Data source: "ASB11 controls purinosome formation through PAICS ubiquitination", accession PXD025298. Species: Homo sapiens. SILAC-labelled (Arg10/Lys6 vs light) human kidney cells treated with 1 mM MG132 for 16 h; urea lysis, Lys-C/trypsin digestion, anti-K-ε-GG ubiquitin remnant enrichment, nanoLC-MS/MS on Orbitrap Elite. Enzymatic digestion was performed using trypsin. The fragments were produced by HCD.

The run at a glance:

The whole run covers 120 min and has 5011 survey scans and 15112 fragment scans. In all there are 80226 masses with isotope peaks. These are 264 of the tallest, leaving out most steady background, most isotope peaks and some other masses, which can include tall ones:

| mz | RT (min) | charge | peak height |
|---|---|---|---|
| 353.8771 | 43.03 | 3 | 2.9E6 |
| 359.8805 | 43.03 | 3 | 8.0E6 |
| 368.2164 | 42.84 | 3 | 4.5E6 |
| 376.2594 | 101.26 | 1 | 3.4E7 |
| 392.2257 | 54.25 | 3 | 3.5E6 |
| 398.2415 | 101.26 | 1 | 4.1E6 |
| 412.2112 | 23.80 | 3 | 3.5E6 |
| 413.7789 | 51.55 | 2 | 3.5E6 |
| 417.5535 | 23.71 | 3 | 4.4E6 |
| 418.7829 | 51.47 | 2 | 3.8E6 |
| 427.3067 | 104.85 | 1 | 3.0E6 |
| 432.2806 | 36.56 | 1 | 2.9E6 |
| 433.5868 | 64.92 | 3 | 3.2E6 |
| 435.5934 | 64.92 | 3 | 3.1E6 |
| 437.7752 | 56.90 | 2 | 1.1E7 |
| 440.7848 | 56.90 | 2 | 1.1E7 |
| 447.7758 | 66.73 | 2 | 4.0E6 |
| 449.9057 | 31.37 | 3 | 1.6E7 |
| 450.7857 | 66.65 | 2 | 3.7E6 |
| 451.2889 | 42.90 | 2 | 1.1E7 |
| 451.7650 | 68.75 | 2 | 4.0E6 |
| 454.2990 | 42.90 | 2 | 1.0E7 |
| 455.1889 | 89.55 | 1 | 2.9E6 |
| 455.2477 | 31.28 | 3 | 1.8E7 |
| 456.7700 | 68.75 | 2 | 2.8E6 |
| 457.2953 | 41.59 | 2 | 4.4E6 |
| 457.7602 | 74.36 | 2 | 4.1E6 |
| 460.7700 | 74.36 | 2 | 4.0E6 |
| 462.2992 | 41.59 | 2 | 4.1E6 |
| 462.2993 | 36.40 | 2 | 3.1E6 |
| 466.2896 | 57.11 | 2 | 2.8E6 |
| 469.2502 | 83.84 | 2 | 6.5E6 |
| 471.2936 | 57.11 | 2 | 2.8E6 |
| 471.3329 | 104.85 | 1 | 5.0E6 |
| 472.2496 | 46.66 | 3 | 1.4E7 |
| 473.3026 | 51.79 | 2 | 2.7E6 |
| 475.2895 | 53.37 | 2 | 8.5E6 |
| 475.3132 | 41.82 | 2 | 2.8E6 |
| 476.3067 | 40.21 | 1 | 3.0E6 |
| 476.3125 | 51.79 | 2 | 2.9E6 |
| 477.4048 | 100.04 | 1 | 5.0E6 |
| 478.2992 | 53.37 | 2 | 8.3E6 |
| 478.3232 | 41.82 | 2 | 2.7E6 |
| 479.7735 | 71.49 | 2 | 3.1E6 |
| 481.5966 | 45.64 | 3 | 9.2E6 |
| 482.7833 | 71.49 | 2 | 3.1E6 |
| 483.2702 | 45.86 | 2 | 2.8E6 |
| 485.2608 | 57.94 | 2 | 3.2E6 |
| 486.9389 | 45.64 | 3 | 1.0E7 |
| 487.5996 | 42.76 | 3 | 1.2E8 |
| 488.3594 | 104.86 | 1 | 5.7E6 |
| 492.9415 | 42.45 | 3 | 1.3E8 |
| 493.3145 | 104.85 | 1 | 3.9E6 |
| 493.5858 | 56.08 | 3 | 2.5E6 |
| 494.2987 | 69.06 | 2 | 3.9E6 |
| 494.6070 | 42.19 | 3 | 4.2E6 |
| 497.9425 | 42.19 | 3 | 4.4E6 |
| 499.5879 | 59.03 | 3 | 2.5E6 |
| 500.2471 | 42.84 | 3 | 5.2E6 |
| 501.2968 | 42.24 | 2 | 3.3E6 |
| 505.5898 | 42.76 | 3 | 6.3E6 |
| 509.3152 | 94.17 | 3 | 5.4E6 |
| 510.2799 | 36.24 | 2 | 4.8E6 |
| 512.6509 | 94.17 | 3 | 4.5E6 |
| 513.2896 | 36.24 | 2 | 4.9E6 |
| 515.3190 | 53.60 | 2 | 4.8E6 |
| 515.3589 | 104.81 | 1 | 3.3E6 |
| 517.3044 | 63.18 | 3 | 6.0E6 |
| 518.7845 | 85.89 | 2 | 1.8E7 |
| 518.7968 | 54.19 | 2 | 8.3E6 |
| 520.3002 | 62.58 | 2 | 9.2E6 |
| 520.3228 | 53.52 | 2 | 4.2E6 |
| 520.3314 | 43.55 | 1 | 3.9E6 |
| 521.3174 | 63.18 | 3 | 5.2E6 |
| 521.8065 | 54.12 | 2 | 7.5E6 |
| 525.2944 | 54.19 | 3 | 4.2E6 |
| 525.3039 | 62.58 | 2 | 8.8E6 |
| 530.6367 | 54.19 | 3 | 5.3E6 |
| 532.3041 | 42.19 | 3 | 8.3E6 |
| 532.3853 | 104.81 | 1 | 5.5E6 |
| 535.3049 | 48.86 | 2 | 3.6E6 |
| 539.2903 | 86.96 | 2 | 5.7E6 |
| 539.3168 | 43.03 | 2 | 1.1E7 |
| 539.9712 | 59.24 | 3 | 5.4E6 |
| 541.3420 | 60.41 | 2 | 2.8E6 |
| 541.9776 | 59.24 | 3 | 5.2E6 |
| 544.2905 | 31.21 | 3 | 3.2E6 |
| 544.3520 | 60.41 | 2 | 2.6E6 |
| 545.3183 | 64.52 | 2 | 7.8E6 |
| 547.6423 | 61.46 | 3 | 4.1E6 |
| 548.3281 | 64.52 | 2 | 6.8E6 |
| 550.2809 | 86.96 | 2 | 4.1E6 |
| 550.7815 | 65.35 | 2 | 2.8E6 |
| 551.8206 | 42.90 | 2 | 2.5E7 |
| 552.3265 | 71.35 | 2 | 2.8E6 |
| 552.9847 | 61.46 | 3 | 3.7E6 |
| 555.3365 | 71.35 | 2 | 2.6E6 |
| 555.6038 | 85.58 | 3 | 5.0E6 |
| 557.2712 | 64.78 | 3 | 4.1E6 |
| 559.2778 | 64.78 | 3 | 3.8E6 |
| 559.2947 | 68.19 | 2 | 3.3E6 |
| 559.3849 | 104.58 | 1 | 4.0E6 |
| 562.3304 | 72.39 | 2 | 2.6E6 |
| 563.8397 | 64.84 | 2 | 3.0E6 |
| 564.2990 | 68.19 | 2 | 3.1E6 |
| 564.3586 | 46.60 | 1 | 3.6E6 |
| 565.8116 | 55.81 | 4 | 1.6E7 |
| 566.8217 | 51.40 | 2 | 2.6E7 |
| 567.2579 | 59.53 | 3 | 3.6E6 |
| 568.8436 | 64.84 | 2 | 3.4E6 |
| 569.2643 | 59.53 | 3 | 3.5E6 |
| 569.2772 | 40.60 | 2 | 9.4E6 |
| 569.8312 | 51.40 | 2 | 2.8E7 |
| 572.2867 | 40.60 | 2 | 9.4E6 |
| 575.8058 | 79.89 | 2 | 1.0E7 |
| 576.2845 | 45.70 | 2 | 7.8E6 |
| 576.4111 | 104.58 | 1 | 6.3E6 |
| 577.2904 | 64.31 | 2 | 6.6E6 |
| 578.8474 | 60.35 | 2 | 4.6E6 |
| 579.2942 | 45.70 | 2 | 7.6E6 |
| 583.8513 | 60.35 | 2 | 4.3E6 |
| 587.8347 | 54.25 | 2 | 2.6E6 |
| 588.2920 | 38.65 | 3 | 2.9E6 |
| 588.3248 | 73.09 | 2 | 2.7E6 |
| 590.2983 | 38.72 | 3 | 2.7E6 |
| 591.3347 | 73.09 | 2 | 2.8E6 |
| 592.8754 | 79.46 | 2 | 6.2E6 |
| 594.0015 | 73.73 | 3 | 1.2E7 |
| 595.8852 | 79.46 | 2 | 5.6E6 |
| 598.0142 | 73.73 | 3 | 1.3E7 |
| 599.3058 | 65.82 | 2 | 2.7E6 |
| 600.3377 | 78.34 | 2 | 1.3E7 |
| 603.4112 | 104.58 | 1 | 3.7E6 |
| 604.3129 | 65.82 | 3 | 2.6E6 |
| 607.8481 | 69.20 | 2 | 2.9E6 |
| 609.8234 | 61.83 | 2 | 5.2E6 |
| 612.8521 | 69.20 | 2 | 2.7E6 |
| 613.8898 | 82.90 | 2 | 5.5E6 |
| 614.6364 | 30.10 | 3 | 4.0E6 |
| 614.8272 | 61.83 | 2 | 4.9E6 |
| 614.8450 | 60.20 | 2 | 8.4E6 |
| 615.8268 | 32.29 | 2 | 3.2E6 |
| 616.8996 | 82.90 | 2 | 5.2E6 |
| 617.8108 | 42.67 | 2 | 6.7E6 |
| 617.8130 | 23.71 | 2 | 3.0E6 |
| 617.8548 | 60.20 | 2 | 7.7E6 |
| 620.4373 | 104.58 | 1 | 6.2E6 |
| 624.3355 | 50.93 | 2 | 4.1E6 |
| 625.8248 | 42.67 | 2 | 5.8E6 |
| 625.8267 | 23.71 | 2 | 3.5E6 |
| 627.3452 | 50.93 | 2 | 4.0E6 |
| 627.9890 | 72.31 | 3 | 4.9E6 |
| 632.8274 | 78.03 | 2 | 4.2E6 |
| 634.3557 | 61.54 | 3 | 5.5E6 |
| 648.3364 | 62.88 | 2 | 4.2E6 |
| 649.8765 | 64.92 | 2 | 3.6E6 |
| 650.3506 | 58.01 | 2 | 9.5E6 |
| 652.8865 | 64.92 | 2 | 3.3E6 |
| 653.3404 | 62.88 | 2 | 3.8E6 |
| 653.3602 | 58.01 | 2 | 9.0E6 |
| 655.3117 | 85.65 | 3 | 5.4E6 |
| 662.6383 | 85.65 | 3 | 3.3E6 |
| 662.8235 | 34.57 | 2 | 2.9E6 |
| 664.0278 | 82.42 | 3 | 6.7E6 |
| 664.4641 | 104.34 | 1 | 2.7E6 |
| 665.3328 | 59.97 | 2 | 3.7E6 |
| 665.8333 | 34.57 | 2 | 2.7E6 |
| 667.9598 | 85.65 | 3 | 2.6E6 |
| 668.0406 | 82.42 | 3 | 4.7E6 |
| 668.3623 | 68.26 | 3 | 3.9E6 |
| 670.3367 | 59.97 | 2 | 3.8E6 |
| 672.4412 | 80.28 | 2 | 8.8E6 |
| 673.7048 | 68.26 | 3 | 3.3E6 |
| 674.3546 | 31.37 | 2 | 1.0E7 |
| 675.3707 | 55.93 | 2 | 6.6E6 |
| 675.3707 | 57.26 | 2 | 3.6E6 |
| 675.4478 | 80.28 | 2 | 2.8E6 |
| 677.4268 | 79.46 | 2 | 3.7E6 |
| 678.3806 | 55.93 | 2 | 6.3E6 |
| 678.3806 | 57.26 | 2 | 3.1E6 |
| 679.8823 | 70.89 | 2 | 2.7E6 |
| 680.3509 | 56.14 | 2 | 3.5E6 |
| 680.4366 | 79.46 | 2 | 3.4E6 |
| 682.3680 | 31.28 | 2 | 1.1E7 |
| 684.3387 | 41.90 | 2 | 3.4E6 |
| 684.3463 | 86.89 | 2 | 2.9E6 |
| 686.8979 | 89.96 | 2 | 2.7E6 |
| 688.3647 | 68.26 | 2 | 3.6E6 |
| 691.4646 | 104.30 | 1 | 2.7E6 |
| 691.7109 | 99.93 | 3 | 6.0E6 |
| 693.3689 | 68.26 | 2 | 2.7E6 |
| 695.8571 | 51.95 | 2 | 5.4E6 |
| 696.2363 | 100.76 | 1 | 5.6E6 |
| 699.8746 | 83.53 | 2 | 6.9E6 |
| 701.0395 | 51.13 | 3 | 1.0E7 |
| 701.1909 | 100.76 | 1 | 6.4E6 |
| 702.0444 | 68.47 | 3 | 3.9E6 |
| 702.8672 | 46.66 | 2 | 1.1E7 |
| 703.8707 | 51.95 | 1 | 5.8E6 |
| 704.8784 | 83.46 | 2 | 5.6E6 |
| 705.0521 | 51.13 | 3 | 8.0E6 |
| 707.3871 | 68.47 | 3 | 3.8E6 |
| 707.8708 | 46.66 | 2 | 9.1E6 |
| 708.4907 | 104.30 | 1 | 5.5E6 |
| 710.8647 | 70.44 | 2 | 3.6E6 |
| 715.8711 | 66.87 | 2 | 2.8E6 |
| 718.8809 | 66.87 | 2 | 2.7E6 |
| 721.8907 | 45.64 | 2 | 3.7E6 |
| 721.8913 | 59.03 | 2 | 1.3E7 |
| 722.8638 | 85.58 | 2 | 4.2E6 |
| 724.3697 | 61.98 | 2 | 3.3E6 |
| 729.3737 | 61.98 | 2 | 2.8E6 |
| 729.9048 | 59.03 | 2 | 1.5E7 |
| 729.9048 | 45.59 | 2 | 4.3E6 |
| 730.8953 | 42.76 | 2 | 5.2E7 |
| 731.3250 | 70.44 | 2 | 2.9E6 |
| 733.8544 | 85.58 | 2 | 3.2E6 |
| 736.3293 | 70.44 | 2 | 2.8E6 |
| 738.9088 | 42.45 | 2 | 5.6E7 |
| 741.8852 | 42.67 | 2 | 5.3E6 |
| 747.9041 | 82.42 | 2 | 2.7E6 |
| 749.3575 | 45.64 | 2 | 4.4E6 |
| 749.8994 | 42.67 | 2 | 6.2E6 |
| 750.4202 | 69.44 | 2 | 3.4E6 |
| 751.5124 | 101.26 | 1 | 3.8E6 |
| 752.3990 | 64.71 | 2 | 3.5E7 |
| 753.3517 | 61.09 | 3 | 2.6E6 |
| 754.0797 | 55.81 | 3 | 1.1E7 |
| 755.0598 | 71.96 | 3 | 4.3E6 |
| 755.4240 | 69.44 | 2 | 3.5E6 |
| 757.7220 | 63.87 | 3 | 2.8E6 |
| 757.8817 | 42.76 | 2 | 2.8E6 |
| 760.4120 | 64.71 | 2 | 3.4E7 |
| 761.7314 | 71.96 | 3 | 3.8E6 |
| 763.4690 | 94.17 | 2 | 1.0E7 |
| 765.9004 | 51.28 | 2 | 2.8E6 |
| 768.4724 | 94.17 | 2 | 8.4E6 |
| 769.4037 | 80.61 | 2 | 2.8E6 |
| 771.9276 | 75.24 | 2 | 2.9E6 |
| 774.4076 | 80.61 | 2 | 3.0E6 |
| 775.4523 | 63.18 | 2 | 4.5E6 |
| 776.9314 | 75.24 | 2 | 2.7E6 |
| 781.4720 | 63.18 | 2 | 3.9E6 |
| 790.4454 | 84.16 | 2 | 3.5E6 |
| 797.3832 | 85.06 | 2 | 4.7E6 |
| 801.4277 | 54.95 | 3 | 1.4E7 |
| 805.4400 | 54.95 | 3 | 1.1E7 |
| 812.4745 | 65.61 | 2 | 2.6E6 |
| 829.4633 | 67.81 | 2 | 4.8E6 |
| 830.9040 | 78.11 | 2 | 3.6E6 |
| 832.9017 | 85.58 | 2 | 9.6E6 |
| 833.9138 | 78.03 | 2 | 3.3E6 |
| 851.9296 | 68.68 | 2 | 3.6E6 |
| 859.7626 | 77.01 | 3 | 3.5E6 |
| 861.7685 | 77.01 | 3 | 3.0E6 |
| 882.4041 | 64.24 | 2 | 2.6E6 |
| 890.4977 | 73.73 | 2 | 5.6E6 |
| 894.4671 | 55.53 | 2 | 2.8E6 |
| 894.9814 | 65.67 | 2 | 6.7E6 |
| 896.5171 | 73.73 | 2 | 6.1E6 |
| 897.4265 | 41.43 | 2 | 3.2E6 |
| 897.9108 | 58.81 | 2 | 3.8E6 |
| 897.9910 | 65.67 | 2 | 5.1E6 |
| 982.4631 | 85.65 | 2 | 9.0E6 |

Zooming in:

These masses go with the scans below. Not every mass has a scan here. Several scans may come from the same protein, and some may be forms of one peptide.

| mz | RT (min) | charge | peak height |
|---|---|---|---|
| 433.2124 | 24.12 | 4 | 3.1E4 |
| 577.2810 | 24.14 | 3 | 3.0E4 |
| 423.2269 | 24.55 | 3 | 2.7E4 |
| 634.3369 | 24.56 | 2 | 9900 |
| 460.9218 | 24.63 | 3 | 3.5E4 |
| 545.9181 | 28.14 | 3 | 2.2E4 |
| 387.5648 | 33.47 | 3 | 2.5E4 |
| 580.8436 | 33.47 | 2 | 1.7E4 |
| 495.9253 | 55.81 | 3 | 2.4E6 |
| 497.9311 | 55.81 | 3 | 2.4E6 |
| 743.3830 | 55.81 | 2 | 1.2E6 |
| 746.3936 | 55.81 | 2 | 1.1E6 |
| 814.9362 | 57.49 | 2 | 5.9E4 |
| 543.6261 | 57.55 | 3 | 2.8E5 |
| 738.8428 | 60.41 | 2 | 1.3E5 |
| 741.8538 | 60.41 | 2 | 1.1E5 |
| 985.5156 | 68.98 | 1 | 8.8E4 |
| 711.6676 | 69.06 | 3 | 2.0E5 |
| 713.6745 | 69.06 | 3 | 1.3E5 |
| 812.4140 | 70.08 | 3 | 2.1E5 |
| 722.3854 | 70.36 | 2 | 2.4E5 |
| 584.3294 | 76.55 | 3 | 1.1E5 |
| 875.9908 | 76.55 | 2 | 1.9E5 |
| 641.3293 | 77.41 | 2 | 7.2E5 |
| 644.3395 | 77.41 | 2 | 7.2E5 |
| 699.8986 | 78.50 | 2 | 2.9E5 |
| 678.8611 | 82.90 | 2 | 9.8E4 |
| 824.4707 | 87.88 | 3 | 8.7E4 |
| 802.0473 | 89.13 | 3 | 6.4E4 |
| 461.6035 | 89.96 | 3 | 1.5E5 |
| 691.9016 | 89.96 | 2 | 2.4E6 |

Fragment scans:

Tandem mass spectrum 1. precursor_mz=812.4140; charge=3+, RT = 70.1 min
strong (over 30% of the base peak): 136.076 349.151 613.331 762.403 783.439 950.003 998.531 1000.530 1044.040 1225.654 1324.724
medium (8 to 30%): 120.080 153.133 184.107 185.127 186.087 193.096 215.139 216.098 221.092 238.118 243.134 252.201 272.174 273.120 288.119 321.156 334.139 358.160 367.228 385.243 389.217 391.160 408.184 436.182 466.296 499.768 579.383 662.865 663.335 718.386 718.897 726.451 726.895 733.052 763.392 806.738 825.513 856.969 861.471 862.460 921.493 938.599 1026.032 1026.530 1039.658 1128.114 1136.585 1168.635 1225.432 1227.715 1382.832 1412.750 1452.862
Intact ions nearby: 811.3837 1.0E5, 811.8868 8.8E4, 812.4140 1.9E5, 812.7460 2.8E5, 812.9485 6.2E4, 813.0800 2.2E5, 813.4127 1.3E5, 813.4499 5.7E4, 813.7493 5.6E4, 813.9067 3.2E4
First choice: YGQSTGEFLQVGGIHVVYDLSR[+10.0083]
How sure: 99%
Alternative assignments: none close
Peak identities: 136.076 immonium Y | 1225.654 y11 | 950.003 y17(2+) | 349.151 b3 | 1044.040 y19(2+) | 762.403 y6 | 998.531 y8 | 1324.724 y12 | 1000.530 y18(2+) | 783.439 y14(2+) | 613.331 y11(2+) | 856.969 y15(2+) | 221.092 b2 | 861.471 y7 | 662.865 y12(2+) | 663.335 y5 | 718.386 y13-NH3(2+) | 385.243 y3 | 726.895 y13(2+) | 186.087 int(GQ) | 499.768 y8(2+) | 334.139 int(GEF) | 1168.635 y10 | 921.493 y16(2+) | 367.228 y3-H2O | 273.120 int(GQS) | 321.156 a3 | 216.098 int(QS) | 185.127 y1 | 120.080 immonium F | 1136.585 y21(2+) | 389.217 int(FLQ) | 436.182 b4 | 288.119 int(TGE) | 862.460 y7+i | 806.738 precursor-NH3(3+) | 408.184 a4 | 718.897 y13-NH3(2+)+i | 193.096 a2

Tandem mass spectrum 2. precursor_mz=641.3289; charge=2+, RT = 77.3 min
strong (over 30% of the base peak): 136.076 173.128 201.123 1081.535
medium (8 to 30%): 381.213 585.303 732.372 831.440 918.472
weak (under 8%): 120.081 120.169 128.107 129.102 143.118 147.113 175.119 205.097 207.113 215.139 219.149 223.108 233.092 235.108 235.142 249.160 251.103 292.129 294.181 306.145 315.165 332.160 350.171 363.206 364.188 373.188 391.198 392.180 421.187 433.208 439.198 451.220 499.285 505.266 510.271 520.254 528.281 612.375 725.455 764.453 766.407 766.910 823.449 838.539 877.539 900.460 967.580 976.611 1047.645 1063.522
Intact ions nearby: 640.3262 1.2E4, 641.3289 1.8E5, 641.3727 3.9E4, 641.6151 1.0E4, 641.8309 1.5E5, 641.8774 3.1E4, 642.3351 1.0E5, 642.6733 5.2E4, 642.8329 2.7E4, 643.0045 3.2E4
First choice: TVYSVFGFSFK
How sure: 99%
Alternative assignments: none close
Peak identities: 173.128 a2 | 1081.535 y9 | 201.123 b2 | 136.076 immonium Y | 732.372 y6 | 918.472 y8 | 585.303 y5 | 831.440 y7 | 381.213 y3 | 207.113 int(FS-CO) | 251.103 int(YS) | 235.108 int(FS) | 332.160 int(VYS-H2O) | 294.181 y2 | 528.281 y4 | 223.108 int(YS-CO) | 433.208 b4-H2O | 129.102 y1-H2O | 147.113 y1 | 364.188 b3 | 1063.522 y9-H2O | 439.198 int(FGFS) | 233.092 int(YS-H2O) | 451.220 b4 | 350.171 int(VYS) | 391.198 int(SVFG) | 120.081 immonium F | 205.097 int(FG) | 510.271 y4-H2O | 900.460 y8-H2O | 292.129 int(GFS) | 363.206 y3-H2O

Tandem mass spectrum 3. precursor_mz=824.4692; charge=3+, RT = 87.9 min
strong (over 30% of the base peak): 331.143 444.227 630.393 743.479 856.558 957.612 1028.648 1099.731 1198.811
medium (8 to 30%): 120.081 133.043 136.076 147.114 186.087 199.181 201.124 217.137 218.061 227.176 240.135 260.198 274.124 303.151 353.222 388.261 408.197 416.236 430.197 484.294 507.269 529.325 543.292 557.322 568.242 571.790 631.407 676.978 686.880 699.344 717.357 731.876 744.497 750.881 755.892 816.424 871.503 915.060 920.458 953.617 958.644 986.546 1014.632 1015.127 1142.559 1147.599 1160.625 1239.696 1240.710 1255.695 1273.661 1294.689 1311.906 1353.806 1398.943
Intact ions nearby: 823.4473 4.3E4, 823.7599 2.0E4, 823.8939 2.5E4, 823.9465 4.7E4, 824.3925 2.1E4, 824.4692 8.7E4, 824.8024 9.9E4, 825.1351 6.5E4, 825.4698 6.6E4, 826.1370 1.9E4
First choice: IGC[+57.0215]LLSGGLDSSLVAATLLK[+114.0429]QLK
How sure: 99%
Alternative assignments: none close
Peak identities: 331.143 b3 | 1028.648 y8 | 957.612 y7 | 444.227 b4 | 743.479 y5 | 630.393 y4 | 856.558 y6 | 1142.559 b12-H2O | 133.043 immonium C(cam) | 1273.661 b13 | 557.322 b5 | 416.236 a4 | 260.198 y2 | 147.114 y1 | 303.151 a3 | 529.325 a5 | 388.261 y3 | 484.294 int(LK[+114.0429]Q) | 631.407 y4+i

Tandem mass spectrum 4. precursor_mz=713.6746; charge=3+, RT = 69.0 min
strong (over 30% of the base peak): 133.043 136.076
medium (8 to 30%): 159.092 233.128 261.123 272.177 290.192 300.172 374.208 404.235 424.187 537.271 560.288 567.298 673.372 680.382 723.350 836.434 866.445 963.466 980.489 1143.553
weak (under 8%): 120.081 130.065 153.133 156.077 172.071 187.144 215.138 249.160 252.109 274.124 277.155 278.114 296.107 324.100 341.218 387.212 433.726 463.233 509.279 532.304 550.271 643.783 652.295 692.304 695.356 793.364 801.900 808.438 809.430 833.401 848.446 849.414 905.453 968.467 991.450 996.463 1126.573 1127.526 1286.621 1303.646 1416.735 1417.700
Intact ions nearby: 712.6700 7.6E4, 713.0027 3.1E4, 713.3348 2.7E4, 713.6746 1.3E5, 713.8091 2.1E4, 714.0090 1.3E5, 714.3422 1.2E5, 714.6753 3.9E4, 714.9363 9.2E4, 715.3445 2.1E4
First choice: YPYLWLC[+57.0215]YNGEIYNHK[+6.0201]
How sure: 99%
Alternative assignments: none close
Peak identities: 136.076 immonium Y | 133.043 immonium C(cam) | 261.123 b2 | 866.445 y7 | 233.128 a2 | 567.298 y4 | 680.382 y5 | 374.208 int(PYL) | 980.489 y8 | 836.434 b6 | 159.092 immonium W | 290.192 y2 | 723.350 b5 | 404.235 y3 | 560.288 int(PYLW) | 272.177 y2-H2O | 537.271 b4 | 1143.553 y9 | 963.466 y8-NH3 | 673.372 int(PYLWL) | 424.187 b3 | 300.172 int(LW) | 996.463 b7 | 809.430 y6 | 695.356 a5 | 808.438 a6 | 249.160 int(YL-CO) | 296.107 int(C[+57.0215]Y-CO) | 509.279 a4 | 643.783 y10-NH3(2+) | 277.155 int(YL) | 463.233 int(YLW) | 652.295 y10(2+) | 274.124 int(LC[+57.0215]) | 324.100 int(C[+57.0215]Y) | 153.133 y1 | 278.114 int(YN) | 833.401 int(PYLWLC[+57.0215]) | 172.071 int(NG) | 252.109 int(NH) | 849.414 y7-NH3 | 793.364 y12-NH3(2+) | 433.726 y7(2+) | 968.467 a7 | 387.212 y3-NH3 | 550.271 y4-NH3

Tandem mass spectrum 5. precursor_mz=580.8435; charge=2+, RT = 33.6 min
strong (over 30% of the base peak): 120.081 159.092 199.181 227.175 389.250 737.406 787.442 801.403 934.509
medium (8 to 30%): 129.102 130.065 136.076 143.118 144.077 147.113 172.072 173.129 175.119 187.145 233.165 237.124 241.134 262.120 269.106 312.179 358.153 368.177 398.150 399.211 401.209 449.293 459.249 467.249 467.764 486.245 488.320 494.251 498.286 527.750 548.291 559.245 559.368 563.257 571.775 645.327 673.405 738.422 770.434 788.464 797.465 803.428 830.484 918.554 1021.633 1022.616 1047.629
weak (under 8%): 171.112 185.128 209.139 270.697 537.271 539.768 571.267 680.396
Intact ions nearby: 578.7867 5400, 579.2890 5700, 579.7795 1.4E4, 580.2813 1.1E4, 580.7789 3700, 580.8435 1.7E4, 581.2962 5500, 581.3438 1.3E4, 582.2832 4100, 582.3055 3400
First choice: ILFNNAVK[+114.0429]K
How sure: 99%
Alternative assignments: none close
Peak identities: 199.181 a2 | 934.509 y7 | 227.175 b2 | 120.081 immonium F | 787.442 y6 | 389.250 y2 | 673.405 y5 | 488.320 y3 | 129.102 y1-H2O | 147.113 y1 | 467.764 y7(2+) | 459.249 y7-NH3(2+)

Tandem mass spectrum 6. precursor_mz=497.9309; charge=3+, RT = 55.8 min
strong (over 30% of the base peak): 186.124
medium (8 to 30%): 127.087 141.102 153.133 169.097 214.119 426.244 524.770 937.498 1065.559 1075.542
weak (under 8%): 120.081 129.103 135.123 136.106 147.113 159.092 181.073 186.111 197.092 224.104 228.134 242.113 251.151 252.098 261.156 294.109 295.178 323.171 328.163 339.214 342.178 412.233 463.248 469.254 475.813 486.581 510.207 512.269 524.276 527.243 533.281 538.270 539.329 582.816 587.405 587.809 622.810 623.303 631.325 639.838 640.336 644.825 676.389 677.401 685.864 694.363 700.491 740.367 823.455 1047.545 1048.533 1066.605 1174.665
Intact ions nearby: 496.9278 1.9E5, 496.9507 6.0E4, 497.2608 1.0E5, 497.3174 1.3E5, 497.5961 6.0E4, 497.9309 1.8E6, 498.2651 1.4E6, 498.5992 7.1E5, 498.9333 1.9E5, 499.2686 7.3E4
First choice: NVNVQNFHISWK[+6.0201]
How sure: 99%
Alternative assignments: none close
Peak identities: 186.124 a2 | 214.119 b2 | 1065.559 y8 | 524.770 b9-H2O(2+) | 937.498 y7 | 426.244 y3 | 153.133 y1 | 640.336 y10(2+)+i | 676.389 y5 | 539.329 y4 | 524.276 y8-H2O(2+) | 1048.533 b9-H2O | 639.838 y10(2+) | 339.214 y2 | 582.816 y9(2+) | 135.123 y1-H2O | 136.106 y1-NH3 | 159.092 immonium W | 823.455 y6 | 533.281 y8(2+) | 469.254 y7(2+) | 631.325 y10-NH3(2+) | 197.092 b2-NH3 | 228.134 int(VQ) | 120.081 immonium F | 342.178 int(NVQ) | 412.233 y6(2+) | 328.163 b3 | 1047.545 y8-H2O | 251.151 int(HI) | 527.243 int(QNFH) | 677.401 y5+i | 512.269 int(NFHI)

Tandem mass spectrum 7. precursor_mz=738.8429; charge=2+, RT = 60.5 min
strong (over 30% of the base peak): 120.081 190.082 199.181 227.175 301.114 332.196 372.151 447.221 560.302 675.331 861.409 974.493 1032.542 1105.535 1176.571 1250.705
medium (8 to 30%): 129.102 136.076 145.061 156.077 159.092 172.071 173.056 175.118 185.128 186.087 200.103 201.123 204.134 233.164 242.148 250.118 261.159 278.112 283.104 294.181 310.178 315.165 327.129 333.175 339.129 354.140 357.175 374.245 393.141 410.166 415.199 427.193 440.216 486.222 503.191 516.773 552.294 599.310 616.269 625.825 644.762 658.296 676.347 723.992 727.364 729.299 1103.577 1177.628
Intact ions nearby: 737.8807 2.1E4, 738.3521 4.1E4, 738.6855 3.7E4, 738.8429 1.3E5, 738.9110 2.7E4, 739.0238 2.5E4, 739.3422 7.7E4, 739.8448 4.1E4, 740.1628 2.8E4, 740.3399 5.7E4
First choice: DGQAMLWDLNEGK
How sure: 99%
Alternative assignments: none close
Peak identities: 301.114 b3 | 861.409 y7 | 974.493 y8 | 372.151 b4 | 1105.535 y9 | 1176.571 y10 | 675.331 y6 | 560.302 y5 | 447.221 y4 | 173.056 b2 | 159.092 immonium W | 503.191 b5 | 204.134 y2 | 283.104 b3-H2O | 186.087 int(GQ) | 200.103 int(QA) | 415.199 int(LWD) | 357.175 int(LNE) | 616.269 b6 | 315.165 y3-H2O | 145.061 a2 | 333.175 y3 | 129.102 y1-H2O | 354.140 b4-H2O

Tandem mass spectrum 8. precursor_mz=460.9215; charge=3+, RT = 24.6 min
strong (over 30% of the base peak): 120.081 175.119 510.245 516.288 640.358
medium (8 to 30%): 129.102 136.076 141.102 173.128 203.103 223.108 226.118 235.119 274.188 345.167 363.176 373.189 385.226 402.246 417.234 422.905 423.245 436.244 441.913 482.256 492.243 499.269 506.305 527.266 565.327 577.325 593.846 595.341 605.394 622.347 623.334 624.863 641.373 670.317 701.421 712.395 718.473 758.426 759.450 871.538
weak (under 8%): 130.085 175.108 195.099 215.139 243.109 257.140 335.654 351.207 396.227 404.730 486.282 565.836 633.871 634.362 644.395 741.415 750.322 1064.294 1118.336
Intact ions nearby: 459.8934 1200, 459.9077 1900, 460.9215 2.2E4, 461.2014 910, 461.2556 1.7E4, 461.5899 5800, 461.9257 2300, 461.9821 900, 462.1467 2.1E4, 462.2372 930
First choice: HPQFLK[+114.0429]NQVR
How sure: 99%
Alternative assignments: none close
Peak identities: 516.288 y4 | 510.245 b4 | 175.119 y1 | 120.081 immonium F | 274.188 y2 | 235.119 b2 | 622.347 y9(2+) | 623.334 b5 | 363.176 b3 | 758.426 y5 | 402.246 y3 | 345.167 b3-H2O | 226.118 int(PQ) | 373.189 int(PQF) | 499.269 y4-NH3 | 482.256 a4 | 595.341 a5 | 243.109 int(NQ)

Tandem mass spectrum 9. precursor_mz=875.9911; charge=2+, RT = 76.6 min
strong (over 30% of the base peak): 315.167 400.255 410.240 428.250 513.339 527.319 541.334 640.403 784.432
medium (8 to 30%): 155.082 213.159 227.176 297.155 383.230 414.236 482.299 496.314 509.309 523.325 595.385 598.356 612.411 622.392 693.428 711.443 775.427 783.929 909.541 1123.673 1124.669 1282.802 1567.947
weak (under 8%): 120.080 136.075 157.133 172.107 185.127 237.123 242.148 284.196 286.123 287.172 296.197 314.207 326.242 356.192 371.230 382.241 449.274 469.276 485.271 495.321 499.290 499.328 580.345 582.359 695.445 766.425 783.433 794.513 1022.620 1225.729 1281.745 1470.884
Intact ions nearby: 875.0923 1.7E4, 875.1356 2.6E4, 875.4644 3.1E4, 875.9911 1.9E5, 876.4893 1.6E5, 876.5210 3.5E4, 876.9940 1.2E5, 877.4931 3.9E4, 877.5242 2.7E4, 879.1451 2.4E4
First choice: ALPGMGTTIDVILINGR[+10.0083]
How sure: 90%
Alternative assignments: none close
Peak identities: 783.929 y15(2+) | 909.541 y8 | 1124.669 y10+i | 1123.673 y10 | 582.359 y5 | 1281.745 y12 | 356.192 y3 | 695.445 y6 | 157.133 a2 | 1022.620 y9 | 469.276 y4 | 242.148 y2 | 794.513 y7 | 185.127 b2

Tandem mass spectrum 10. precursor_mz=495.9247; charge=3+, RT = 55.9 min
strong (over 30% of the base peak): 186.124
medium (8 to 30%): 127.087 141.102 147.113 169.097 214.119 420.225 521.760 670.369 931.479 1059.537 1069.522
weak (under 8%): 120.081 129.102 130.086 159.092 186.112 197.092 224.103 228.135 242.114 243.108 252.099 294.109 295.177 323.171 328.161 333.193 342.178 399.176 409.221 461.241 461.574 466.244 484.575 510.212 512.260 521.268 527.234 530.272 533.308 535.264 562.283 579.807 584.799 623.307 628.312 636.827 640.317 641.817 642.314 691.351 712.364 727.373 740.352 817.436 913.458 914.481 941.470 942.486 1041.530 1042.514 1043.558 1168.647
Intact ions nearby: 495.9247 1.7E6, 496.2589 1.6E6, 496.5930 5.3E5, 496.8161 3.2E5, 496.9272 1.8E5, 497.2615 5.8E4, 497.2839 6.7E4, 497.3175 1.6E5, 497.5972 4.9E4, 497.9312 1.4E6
Compared with scan 6, the neutral mass is about 6.02 Da lighter. Recurring here: that scan's b2 and b3. Shifted by that mass: scan 6's y1 to 147.113, y2 to 333.193, y3 to 420.225, y4 to 533.308, y5 to 670.369.
First choice: NVNVQNFHISWK
How sure: 99%
Alternative assignments: none close
Peak identities: 186.124 a2 | 214.119 b2 | 521.760 y8-NH3(2+) | 420.225 y3 | 1059.537 y8 | 931.479 y7 | 147.113 y1 | 670.369 y5 | 521.268 y8-H2O(2+) | 533.308 y4 | 530.272 y8(2+) | 579.807 y9(2+) | 1042.514 y8-NH3 | 636.827 y10(2+) | 817.436 y6 | 333.193 y2 | 129.102 y1-H2O | 159.092 immonium W | 197.092 b2-NH3 | 130.086 y1-NH3 | 466.244 y7(2+) | 120.081 immonium F | 342.178 int(NVQ) | 228.135 int(VQ) | 512.260 int(NFHI) | 328.161 b3 | 243.108 int(QN) | 628.312 y10-NH3(2+) | 409.221 y6(2+) | 527.234 int(QNFH) | 399.176 int(NFH) | 1041.530 y8-H2O

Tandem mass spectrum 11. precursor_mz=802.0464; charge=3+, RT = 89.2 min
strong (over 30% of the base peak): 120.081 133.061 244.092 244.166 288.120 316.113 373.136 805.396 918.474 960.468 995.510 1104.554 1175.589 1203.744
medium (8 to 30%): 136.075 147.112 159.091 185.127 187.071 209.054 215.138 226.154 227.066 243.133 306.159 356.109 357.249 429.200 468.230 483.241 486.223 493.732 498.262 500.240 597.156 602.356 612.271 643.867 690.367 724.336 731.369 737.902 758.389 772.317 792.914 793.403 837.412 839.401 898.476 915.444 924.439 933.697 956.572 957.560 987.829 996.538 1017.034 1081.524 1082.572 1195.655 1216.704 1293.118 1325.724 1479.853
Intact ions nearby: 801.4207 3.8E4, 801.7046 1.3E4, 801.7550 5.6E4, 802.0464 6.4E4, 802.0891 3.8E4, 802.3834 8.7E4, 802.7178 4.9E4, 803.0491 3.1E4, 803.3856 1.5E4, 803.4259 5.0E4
First choice: DQELYFFHELSPGSCFFLPK
How sure: 99%
Alternative assignments: none close
Peak identities: 244.092 b2 | 244.166 y2 | 373.136 b3 | 995.510 y9 | 120.081 immonium F | 1082.572 y10 | 356.109 b3-NH3 | 136.075 immonium Y | 147.112 y1 | 227.066 b2-NH3 | 498.262 y9(2+) | 898.476 y8 | 731.369 y13(2+) | 1195.655 y11 | 486.223 b4 | 226.154 y2-H2O | 357.249 y3 | 468.230 b4-H2O

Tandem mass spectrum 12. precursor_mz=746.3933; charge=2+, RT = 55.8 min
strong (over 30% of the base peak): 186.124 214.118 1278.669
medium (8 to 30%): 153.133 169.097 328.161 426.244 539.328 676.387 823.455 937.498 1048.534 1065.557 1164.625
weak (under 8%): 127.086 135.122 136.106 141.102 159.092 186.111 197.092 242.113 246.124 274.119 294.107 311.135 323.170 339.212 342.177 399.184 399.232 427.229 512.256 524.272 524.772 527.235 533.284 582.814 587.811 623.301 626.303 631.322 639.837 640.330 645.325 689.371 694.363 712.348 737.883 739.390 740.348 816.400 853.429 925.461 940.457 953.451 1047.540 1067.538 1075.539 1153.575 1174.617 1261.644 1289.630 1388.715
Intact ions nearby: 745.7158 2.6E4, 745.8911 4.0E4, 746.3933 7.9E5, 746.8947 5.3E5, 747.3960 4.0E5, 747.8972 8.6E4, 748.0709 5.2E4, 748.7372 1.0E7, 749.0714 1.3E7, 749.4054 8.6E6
The same neutral mass as scan 6, in a different charge state and at about the same time. Recurring here: that scan's y4, y5, y6, y7, y8, y8(2+), y9(2+) and y10(2+).
First choice: NVNVQNFHISWK[+6.0201]
How sure: 99%
Alternative assignments: none close
Peak identities: 186.124 a2 | 214.118 b2 | 1278.669 y10 | 328.161 b3 | 1065.557 y8 | 426.244 y3 | 937.498 y7 | 1164.625 y9 | 676.387 y5 | 153.133 y1 | 1048.534 b9-H2O | 539.328 y4 | 823.455 y6 | 427.229 b4 | 1261.644 y10-NH3 | 339.212 y2 | 640.330 y10(2+)+i | 639.837 y10(2+) | 311.135 b3-NH3 | 953.451 b8 | 1047.540 y8-H2O | 159.092 immonium W | 197.092 b2-NH3 | 524.772 b9-H2O(2+) | 136.106 y1-NH3 | 135.122 y1-H2O | 527.235 int(QNFH) | 533.284 y8(2+) | 582.814 y9(2+) | 342.177 int(NVQ) | 631.322 y10-NH3(2+) | 689.371 y11(2+) | 399.232 a4 | 925.461 a8 | 737.883 precursor-NH3(2+) | 246.124 int(SW-CO) | 816.400 b7 | 512.256 int(NFHI) | 274.119 int(SW) | 1153.575 b10 | 524.272 y8-H2O(2+)

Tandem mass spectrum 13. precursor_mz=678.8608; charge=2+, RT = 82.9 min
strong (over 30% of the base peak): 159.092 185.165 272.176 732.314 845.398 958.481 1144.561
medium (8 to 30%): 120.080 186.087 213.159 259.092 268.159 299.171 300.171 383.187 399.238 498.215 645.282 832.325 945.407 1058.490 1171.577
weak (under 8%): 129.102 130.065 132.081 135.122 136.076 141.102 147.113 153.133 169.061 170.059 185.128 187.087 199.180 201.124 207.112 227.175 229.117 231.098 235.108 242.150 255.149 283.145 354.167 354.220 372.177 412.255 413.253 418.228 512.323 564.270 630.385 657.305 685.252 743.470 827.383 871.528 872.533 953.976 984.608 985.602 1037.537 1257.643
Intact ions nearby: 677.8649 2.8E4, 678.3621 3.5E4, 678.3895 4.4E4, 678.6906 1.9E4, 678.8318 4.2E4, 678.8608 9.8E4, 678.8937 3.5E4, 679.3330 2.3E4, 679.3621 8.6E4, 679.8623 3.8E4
First choice: VLWLLSFDDDK[+6.0201]
How sure: 99%
Alternative assignments: none close
Peak identities: 159.092 immonium W | 845.398 y7 | 958.481 y8 | 185.165 a2 | 1144.561 y9 | 732.314 y6 | 272.176 int(LW-CO) | 300.171 int(LW) | 213.159 b2 | 399.238 b3 | 645.282 y5 | 268.159 y2 | 120.080 immonium F | 498.215 y4 | 383.187 y3 | 413.253 int(LWL) | 512.323 b4 | 564.270 y9-NH3(2+) | 1257.643 y10 | 227.175 int(LL) | 153.133 y1 | 201.124 int(LS) | 199.180 int(LL-CO) | 235.108 int(SF) | 135.122 y1-H2O | 207.112 int(SF-CO) | 827.383 y7-H2O

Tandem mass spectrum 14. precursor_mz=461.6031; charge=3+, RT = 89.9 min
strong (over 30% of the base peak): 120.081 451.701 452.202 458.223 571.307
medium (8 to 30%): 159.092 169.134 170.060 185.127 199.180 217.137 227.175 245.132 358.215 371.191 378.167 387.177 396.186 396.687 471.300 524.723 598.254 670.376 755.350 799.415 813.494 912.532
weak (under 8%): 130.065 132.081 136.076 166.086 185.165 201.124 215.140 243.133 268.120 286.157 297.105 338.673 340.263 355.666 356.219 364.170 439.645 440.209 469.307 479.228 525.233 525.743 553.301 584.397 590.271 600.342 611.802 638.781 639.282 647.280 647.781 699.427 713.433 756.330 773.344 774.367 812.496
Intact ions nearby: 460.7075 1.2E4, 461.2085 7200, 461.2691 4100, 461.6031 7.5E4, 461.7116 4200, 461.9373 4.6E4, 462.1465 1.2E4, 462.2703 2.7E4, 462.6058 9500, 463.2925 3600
First choice: LMLLLEVISGER[+10.0083]
How sure: 99%
Alternative assignments: none close
Peak identities: 458.223 y4 | 571.307 y5 | 217.137 a2 | 358.215 b3 | 245.132 b2 | 371.191 y3 | 670.376 y6 | 185.127 y1 | 471.300 b4 | 799.415 y7 | 713.433 b6 | 812.496 b7 | 440.209 y4-H2O | 469.307 int(LLLE) | 340.263 int(LLL) | 356.219 int(LLE) | 286.157 y5(2+) | 553.301 y5-H2O

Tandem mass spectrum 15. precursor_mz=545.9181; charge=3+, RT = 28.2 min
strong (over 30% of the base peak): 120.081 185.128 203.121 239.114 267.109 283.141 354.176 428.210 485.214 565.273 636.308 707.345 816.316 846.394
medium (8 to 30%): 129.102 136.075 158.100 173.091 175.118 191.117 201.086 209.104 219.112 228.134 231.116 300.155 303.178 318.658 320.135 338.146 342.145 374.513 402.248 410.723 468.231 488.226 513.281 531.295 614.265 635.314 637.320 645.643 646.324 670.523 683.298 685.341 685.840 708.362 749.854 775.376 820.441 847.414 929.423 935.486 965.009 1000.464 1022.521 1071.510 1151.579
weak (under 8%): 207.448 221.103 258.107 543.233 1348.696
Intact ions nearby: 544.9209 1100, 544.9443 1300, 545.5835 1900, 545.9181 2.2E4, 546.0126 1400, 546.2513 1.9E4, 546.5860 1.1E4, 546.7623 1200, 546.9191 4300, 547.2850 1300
First choice: HEAFESDLAAHQDR[+10.0083]
How sure: 99%
Alternative assignments: none close
Peak identities: 816.316 b7 | 636.308 y5 | 707.345 y6 | 267.109 b2 | 565.273 y4 | 185.128 y1 | 283.141 y4(2+) | 428.210 y3 | 354.176 y6(2+) | 120.081 immonium F | 485.214 b4 | 239.114 a2 | 318.658 y5(2+) | 929.423 b8 | 173.091 int(EA-CO) | 320.135 b3-H2O | 614.265 b5 | 338.146 b3 | 685.840 y12(2+)+i | 637.320 y5+i | 749.854 y13(2+) | 219.112 int(AF) | 685.341 y12(2+) | 191.117 int(AF-CO) | 1000.464 b9 | 820.441 y7 | 201.086 int(EA) | 342.145 b6-H2O(2+) | 300.155 y2 | 410.723 y7(2+) | 209.104 int(AH) | 683.298 b6-H2O | 468.231 y8(2+)

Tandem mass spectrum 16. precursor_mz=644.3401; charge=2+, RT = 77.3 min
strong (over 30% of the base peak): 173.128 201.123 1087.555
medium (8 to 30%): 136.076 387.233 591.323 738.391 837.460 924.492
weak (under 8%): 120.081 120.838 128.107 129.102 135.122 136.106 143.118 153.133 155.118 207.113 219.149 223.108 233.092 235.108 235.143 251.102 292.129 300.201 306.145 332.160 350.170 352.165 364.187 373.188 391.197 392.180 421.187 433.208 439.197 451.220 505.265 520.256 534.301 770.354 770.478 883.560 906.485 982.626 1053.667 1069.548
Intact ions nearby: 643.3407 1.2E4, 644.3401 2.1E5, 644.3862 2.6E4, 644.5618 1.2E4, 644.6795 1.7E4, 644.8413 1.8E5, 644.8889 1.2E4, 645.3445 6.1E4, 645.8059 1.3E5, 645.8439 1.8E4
Against scan 2, this peptide measures about 6.02 Da heavier. The peaks in common include scan 2's b2, b3 and b4. Shifted by that mass: that scan's y1 to 153.133, y2 to 300.201, y3 to 387.233, y4 to 534.301, y5 to 591.323.
First choice: TVYSVFGFSFK[+6.0201]
How sure: 99%
Alternative assignments: none close
Peak identities: 173.128 a2 | 1087.555 y9 | 201.123 b2 | 136.076 immonium Y | 738.391 y6 | 924.492 y8 | 591.323 y5 | 837.460 y7 | 387.233 y3 | 207.113 int(FS-CO) | 235.108 int(FS) | 251.102 int(YS) | 332.160 int(VYS-H2O) | 223.108 int(YS-CO) | 534.301 y4 | 433.208 b4-H2O | 300.201 y2 | 153.133 y1 | 1069.548 y9-H2O | 364.187 b3 | 233.092 int(YS-H2O) | 120.081 immonium F | 350.170 int(VYS) | 135.122 y1-H2O | 439.197 int(FGFS) | 292.129 int(GFS) | 451.220 b4 | 136.106 y1-NH3 | 391.197 int(SVFG) | 352.165 int(FGF) | 906.485 y8-H2O

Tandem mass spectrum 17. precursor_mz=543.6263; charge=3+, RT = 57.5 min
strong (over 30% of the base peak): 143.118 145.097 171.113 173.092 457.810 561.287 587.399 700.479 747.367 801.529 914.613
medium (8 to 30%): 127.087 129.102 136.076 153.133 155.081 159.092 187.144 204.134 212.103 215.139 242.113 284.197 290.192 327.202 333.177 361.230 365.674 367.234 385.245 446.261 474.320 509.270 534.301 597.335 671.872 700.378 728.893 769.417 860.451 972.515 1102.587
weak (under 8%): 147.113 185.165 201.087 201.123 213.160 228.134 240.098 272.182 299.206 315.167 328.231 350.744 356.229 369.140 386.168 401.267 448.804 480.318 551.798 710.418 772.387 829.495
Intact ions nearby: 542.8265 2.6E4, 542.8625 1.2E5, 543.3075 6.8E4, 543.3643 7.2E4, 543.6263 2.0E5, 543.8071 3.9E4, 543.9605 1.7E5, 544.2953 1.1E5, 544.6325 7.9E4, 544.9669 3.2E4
First choice: ATGPSIK[+114.0429]IWDLEGK
How sure: 99%
Alternative assignments: none close
Peak identities: 747.367 y6 | 561.287 y5 | 145.097 a2 | 173.092 b2 | 204.134 y2 | 860.451 y7 | 728.893 y12(2+) | 700.378 y11(2+) | 159.092 immonium W | 446.261 y4 | 1102.587 y8 | 155.081 b2-H2O | 333.177 y3 | 212.103 b3-H2O | 242.113 int(GPS) | 769.417 b7 | 365.674 y6-NH3(2+) | 509.270 b6-H2O | 129.102 y1-H2O | 551.798 y8(2+) | 315.167 y3-H2O | 147.113 y1

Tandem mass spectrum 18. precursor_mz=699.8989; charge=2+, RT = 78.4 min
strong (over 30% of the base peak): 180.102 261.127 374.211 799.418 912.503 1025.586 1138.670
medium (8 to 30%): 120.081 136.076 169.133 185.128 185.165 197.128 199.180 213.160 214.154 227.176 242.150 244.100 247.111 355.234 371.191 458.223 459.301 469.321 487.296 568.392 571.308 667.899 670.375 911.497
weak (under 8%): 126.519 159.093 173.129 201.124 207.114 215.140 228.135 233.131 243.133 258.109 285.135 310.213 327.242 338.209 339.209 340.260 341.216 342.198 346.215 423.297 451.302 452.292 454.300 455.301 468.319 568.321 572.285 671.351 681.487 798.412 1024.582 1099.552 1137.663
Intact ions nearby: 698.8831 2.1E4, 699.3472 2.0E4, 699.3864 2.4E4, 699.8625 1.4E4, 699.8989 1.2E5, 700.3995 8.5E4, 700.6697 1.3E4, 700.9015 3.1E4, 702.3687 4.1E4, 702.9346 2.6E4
Relative to scan 14, the neutral mass is about 16.00 Da heavier. Recurring here: that scan's y1, y3, y4, y5, y6 and y7. Moved by the same mass: scan 14's b2 to 261.127, b3 to 374.211, b4 to 487.296.
First choice: LM[+15.9949]LLLEVISGER[+10.0083]
How sure: 99%
Alternative assignments: none close
Peak identities: 1138.670 y10 | 912.503 y8 | 261.127 b2 | 374.211 b3 | 799.418 y7 | 1025.586 y9 | 670.375 y6 | 571.308 y5 | 185.165 int(VI-CO) | 487.296 b4 | 667.899 precursor-CH4SO(2+) | 213.160 int(VI) | 197.128 b2-CH4SO | 458.223 y4 | 227.176 int(LL) | 371.191 y3 | 185.128 y1 | 199.180 int(LL-CO) | 459.301 a4 | 310.213 b3-CH4SO | 215.140 int(LE-CO) | 233.131 a2 | 342.198 int(LEV) | 340.260 int(LLL) | 243.133 int(LE) | 201.124 int(IS) | 173.129 int(IS-CO) | 346.215 a3 | 423.297 b4-CH4SO

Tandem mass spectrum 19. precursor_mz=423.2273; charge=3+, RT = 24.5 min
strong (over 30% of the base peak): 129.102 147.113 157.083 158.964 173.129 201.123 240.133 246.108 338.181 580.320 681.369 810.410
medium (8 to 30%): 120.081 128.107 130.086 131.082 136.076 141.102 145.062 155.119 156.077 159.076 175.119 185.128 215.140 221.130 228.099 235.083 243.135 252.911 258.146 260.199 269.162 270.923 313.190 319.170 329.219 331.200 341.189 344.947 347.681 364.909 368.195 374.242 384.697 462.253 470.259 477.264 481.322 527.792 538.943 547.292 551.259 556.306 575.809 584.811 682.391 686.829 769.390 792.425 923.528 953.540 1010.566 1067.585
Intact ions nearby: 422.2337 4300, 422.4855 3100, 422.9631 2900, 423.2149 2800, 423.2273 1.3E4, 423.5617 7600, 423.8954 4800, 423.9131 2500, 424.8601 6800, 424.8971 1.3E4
First choice: VTGSLETK[+114.0429]YR
How sure: 99%
Alternative assignments: none close
Peak identities: 681.369 y4 | 810.410 y5 | 173.129 a2 | 338.181 y2 | 201.123 b2 | 240.133 b3-H2O | 580.320 y3 | 246.108 int(TGS) | 136.076 immonium Y | 175.119 y1 | 159.076 int(TG) | 341.189 y4(2+) | 228.099 int(TGS-H2O) | 131.082 int(TG-CO) | 243.135 int(LE) | 462.253 y6(2+) | 215.140 int(LE-CO) | 145.062 int(GS) | 575.809 y9-H2O(2+) | 584.811 y9(2+) | 547.292 b9(2+) | 258.146 b3

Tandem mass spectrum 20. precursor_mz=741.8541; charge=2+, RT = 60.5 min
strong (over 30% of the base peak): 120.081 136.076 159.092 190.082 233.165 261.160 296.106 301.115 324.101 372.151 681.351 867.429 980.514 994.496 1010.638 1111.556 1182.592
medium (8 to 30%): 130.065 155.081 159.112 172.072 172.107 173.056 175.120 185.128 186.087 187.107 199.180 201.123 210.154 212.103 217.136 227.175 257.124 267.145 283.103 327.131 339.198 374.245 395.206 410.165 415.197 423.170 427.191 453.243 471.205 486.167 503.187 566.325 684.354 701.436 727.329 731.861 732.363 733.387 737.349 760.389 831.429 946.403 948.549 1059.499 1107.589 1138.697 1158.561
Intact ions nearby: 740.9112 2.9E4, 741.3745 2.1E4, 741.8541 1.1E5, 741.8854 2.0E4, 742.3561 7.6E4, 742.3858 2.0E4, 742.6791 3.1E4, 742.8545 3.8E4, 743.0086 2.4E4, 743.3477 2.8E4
Compared with scan 7, the neutral mass is about 6.02 Da heavier. Recurring here: that scan's b2, b3, b4 and b5. Shifted by that mass: scan 7's y2 to 210.154, y3 to 339.198, y4 to 453.243, y5 to 566.325, y6 to 681.351.
First choice: DGQAMLWDLNEGK[+6.0201]
How sure: 99%
Alternative assignments: none close
Peak identities: 867.429 y7 | 301.115 b3 | 980.514 y8 | 372.151 b4 | 1111.556 y9 | 1182.592 y10 | 681.351 y6 | 159.092 immonium W | 566.325 y5 | 173.056 b2 | 453.243 y4 | 210.154 y2 | 415.197 int(LWD) | 339.198 y3 | 283.103 b3-H2O | 503.187 b5 | 257.124 int(GQA) | 486.167 b5-NH3

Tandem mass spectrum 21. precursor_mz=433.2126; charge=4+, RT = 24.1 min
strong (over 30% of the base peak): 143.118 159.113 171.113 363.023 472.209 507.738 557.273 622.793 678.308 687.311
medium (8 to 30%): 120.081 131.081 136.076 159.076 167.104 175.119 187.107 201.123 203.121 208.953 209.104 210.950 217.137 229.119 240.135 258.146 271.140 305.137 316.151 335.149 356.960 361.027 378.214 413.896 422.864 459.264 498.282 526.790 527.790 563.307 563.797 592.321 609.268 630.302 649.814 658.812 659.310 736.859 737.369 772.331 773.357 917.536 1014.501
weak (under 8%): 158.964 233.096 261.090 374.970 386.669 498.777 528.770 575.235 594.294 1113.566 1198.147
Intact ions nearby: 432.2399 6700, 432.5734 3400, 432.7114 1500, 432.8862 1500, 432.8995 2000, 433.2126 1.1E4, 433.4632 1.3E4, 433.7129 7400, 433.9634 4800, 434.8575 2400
First choice: VASVEMVK[+114.0429]YHHC[+57.0215]R
How sure: 99%
Alternative assignments: none close
Peak identities: 159.113 int(SV-CO) | 143.118 a2 | 687.311 y9(2+) | 557.273 y7(2+) | 507.738 y6(2+) | 622.793 y8(2+) | 472.209 y3 | 678.308 y9-H2O(2+) | 171.113 b2 | 772.331 y5 | 609.268 y4 | 240.135 b3-H2O | 187.107 int(SV) | 335.149 y2 | 159.076 int(AS) | 175.119 y1 | 229.119 int(VE) | 131.081 int(AS-CO) | 258.146 b3 | 316.151 int(SVE) | 136.076 immonium Y | 201.123 int(VE-CO) | 305.137 y4(2+) | 261.090 int(EM) | 233.096 int(EM-CO) | 386.669 y5(2+)

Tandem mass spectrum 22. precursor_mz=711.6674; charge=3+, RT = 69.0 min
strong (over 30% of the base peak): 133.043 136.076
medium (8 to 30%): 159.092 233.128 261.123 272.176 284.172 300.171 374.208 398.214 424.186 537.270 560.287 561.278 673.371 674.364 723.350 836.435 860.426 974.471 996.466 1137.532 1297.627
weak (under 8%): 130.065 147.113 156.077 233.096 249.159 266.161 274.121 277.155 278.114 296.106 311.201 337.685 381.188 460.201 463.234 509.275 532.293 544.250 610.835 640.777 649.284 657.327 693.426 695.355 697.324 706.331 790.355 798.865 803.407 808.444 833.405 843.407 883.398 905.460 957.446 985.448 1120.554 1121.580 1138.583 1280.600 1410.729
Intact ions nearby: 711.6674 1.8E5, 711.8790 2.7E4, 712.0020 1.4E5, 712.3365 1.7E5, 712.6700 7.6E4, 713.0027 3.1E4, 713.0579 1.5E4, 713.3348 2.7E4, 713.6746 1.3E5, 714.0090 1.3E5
Compared with scan 4, the neutral mass is about 6.02 Da lighter. The peaks in common include scan 4's b2, b3, b4, b5, b6 and b7. Moved by the same mass: that scan's y1 to 147.113, y2 to 284.172, y3 to 398.214, y4 to 561.278, y5 to 674.364.
First choice: YPYLWLC[+57.0215]YNGEIYNHK
How sure: 99%
Alternative assignments: none close
Peak identities: 136.076 immonium Y | 133.043 immonium C(cam) | 860.426 y7 | 561.278 y4 | 261.123 b2 | 233.128 a2 | 674.364 y5 | 974.471 y8 | 836.435 b6 | 159.092 immonium W | 284.172 y2 | 374.208 int(PYL) | 723.350 b5 | 398.214 y3 | 1137.532 y9 | 300.171 int(LW) | 424.186 b3 | 996.466 b7 | 537.270 b4 | 673.371 int(PYLWL) | 272.176 int(LW-CO) | 560.287 int(PYLW) | 957.446 y8-NH3 | 695.355 a5 | 249.159 int(YL-CO) | 803.407 y6 | 808.444 a6 | 266.161 y2-H2O | 274.121 int(LC[+57.0215]) | 278.114 int(YN) | 649.284 y10(2+) | 463.234 int(YLW) | 790.355 y12-NH3(2+) | 509.275 a4 | 460.201 int(WLC[+57.0215]) | 544.250 y4-NH3 | 277.155 int(YL) | 381.188 y3-NH3 | 337.685 y5(2+) | 798.865 y12(2+) | 640.777 y10-NH3(2+) | 833.405 int(PYLWLC[+57.0215]) | 843.407 y7-NH3 | 147.113 y1

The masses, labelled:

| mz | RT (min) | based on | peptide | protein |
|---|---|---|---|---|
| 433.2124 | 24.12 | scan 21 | VASVEMVK[+114.0429]YHHC[+57.0215]R | ASNS |
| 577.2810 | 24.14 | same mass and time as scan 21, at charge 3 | VASVEMVK[+114.0429]YHHC[+57.0215]R | ASNS |
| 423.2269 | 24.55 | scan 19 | VTGSLETK[+114.0429]YR | VDAC1 |
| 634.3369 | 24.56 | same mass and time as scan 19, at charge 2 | VTGSLETK[+114.0429]YR | VDAC1 |
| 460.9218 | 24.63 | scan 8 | HPQFLK[+114.0429]NQVR | SC5D |
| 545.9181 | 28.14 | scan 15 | HEAFESDLAAHQDR[+10.0083] | ACTN4 (or a close relative) |
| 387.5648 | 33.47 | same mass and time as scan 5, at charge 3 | ILFNNAVK[+114.0429]K | ASNS |
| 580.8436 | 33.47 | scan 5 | ILFNNAVK[+114.0429]K | ASNS |
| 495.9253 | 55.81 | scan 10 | NVNVQNFHISWK | ACTN4 |
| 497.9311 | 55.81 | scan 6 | NVNVQNFHISWK[+6.0201] | ACTN4 |
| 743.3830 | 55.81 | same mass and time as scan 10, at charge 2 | NVNVQNFHISWK | ACTN4 |
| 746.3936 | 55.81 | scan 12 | NVNVQNFHISWK[+6.0201] | ACTN4 |
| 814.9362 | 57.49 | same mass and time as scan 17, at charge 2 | ATGPSIK[+114.0429]IWDLEGK | RACK1 |
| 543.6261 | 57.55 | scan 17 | ATGPSIK[+114.0429]IWDLEGK | RACK1 |
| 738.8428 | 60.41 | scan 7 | DGQAMLWDLNEGK | RACK1 |
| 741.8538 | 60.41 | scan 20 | DGQAMLWDLNEGK[+6.0201] | RACK1 |
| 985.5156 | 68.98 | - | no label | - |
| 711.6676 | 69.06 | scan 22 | YPYLWLC[+57.0215]YNGEIYNHK | ASNS |
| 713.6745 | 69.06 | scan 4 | YPYLWLC[+57.0215]YNGEIYNHK[+6.0201] | ASNS |
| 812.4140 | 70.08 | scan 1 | YGQSTGEFLQVGGIHVVYDLSR[+10.0083] | NT5E |
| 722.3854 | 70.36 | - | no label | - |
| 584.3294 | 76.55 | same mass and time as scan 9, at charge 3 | ALPGMGTTIDVILINGR[+10.0083] | EIF5B |
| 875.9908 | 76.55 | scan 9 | ALPGMGTTIDVILINGR[+10.0083] | EIF5B |
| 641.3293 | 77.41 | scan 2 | TVYSVFGFSFK | TARS1 |
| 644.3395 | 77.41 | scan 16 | TVYSVFGFSFK[+6.0201] | TARS1 |
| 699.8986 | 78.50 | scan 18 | LM[+15.9949]LLLEVISGER[+10.0083] | ACTN4 (or a close relative) |
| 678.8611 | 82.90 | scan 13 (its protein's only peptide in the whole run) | VLWLLSFDDDK[+6.0201] | TRRAP (rests on one peptide) |
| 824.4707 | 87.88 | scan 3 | IGC[+57.0215]LLSGGLDSSLVAATLLK[+114.0429]QLK | ASNS |
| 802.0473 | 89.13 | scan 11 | DQELYFFHELSPGSCFFLPK | TARS1 |
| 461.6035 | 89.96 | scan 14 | LMLLLEVISGER[+10.0083] | ACTN4 (or a close relative) |
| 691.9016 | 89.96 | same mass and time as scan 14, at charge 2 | LMLLLEVISGER[+10.0083] | ACTN4 (or a close relative) |

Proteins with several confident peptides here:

- Scans 2, 11 and 16: 2 peptides of Threonine--tRNA ligase 1, cytoplasmic (TARS1, P26639). These scans cover residues 329-348 and 485-495 of its 723 residues.
- Scans 3, 4, 5, 21 and 22: 4 peptides of Asparagine synthetase [glutamine-hydrolyzing] (ASNS, P08243). These scans cover residues 67-82, 196-208, 237-245 and 253-275 of its 561 residues.
- Scans 6, 10, 12, 14, 15 and 18: 3 peptides of Alpha-actinin-4 (ACTN4, O43707). These scans cover residues 84-95, 182-193 and 456-469 of its 911 residues. 2 of the peptides could also come from a close relative.
- Scans 7, 17 and 20: 2 peptides of Small ribosomal subunit protein RACK1 (RACK1, P63244). These scans cover residues 213-225 and 251-264 of its 317 residues.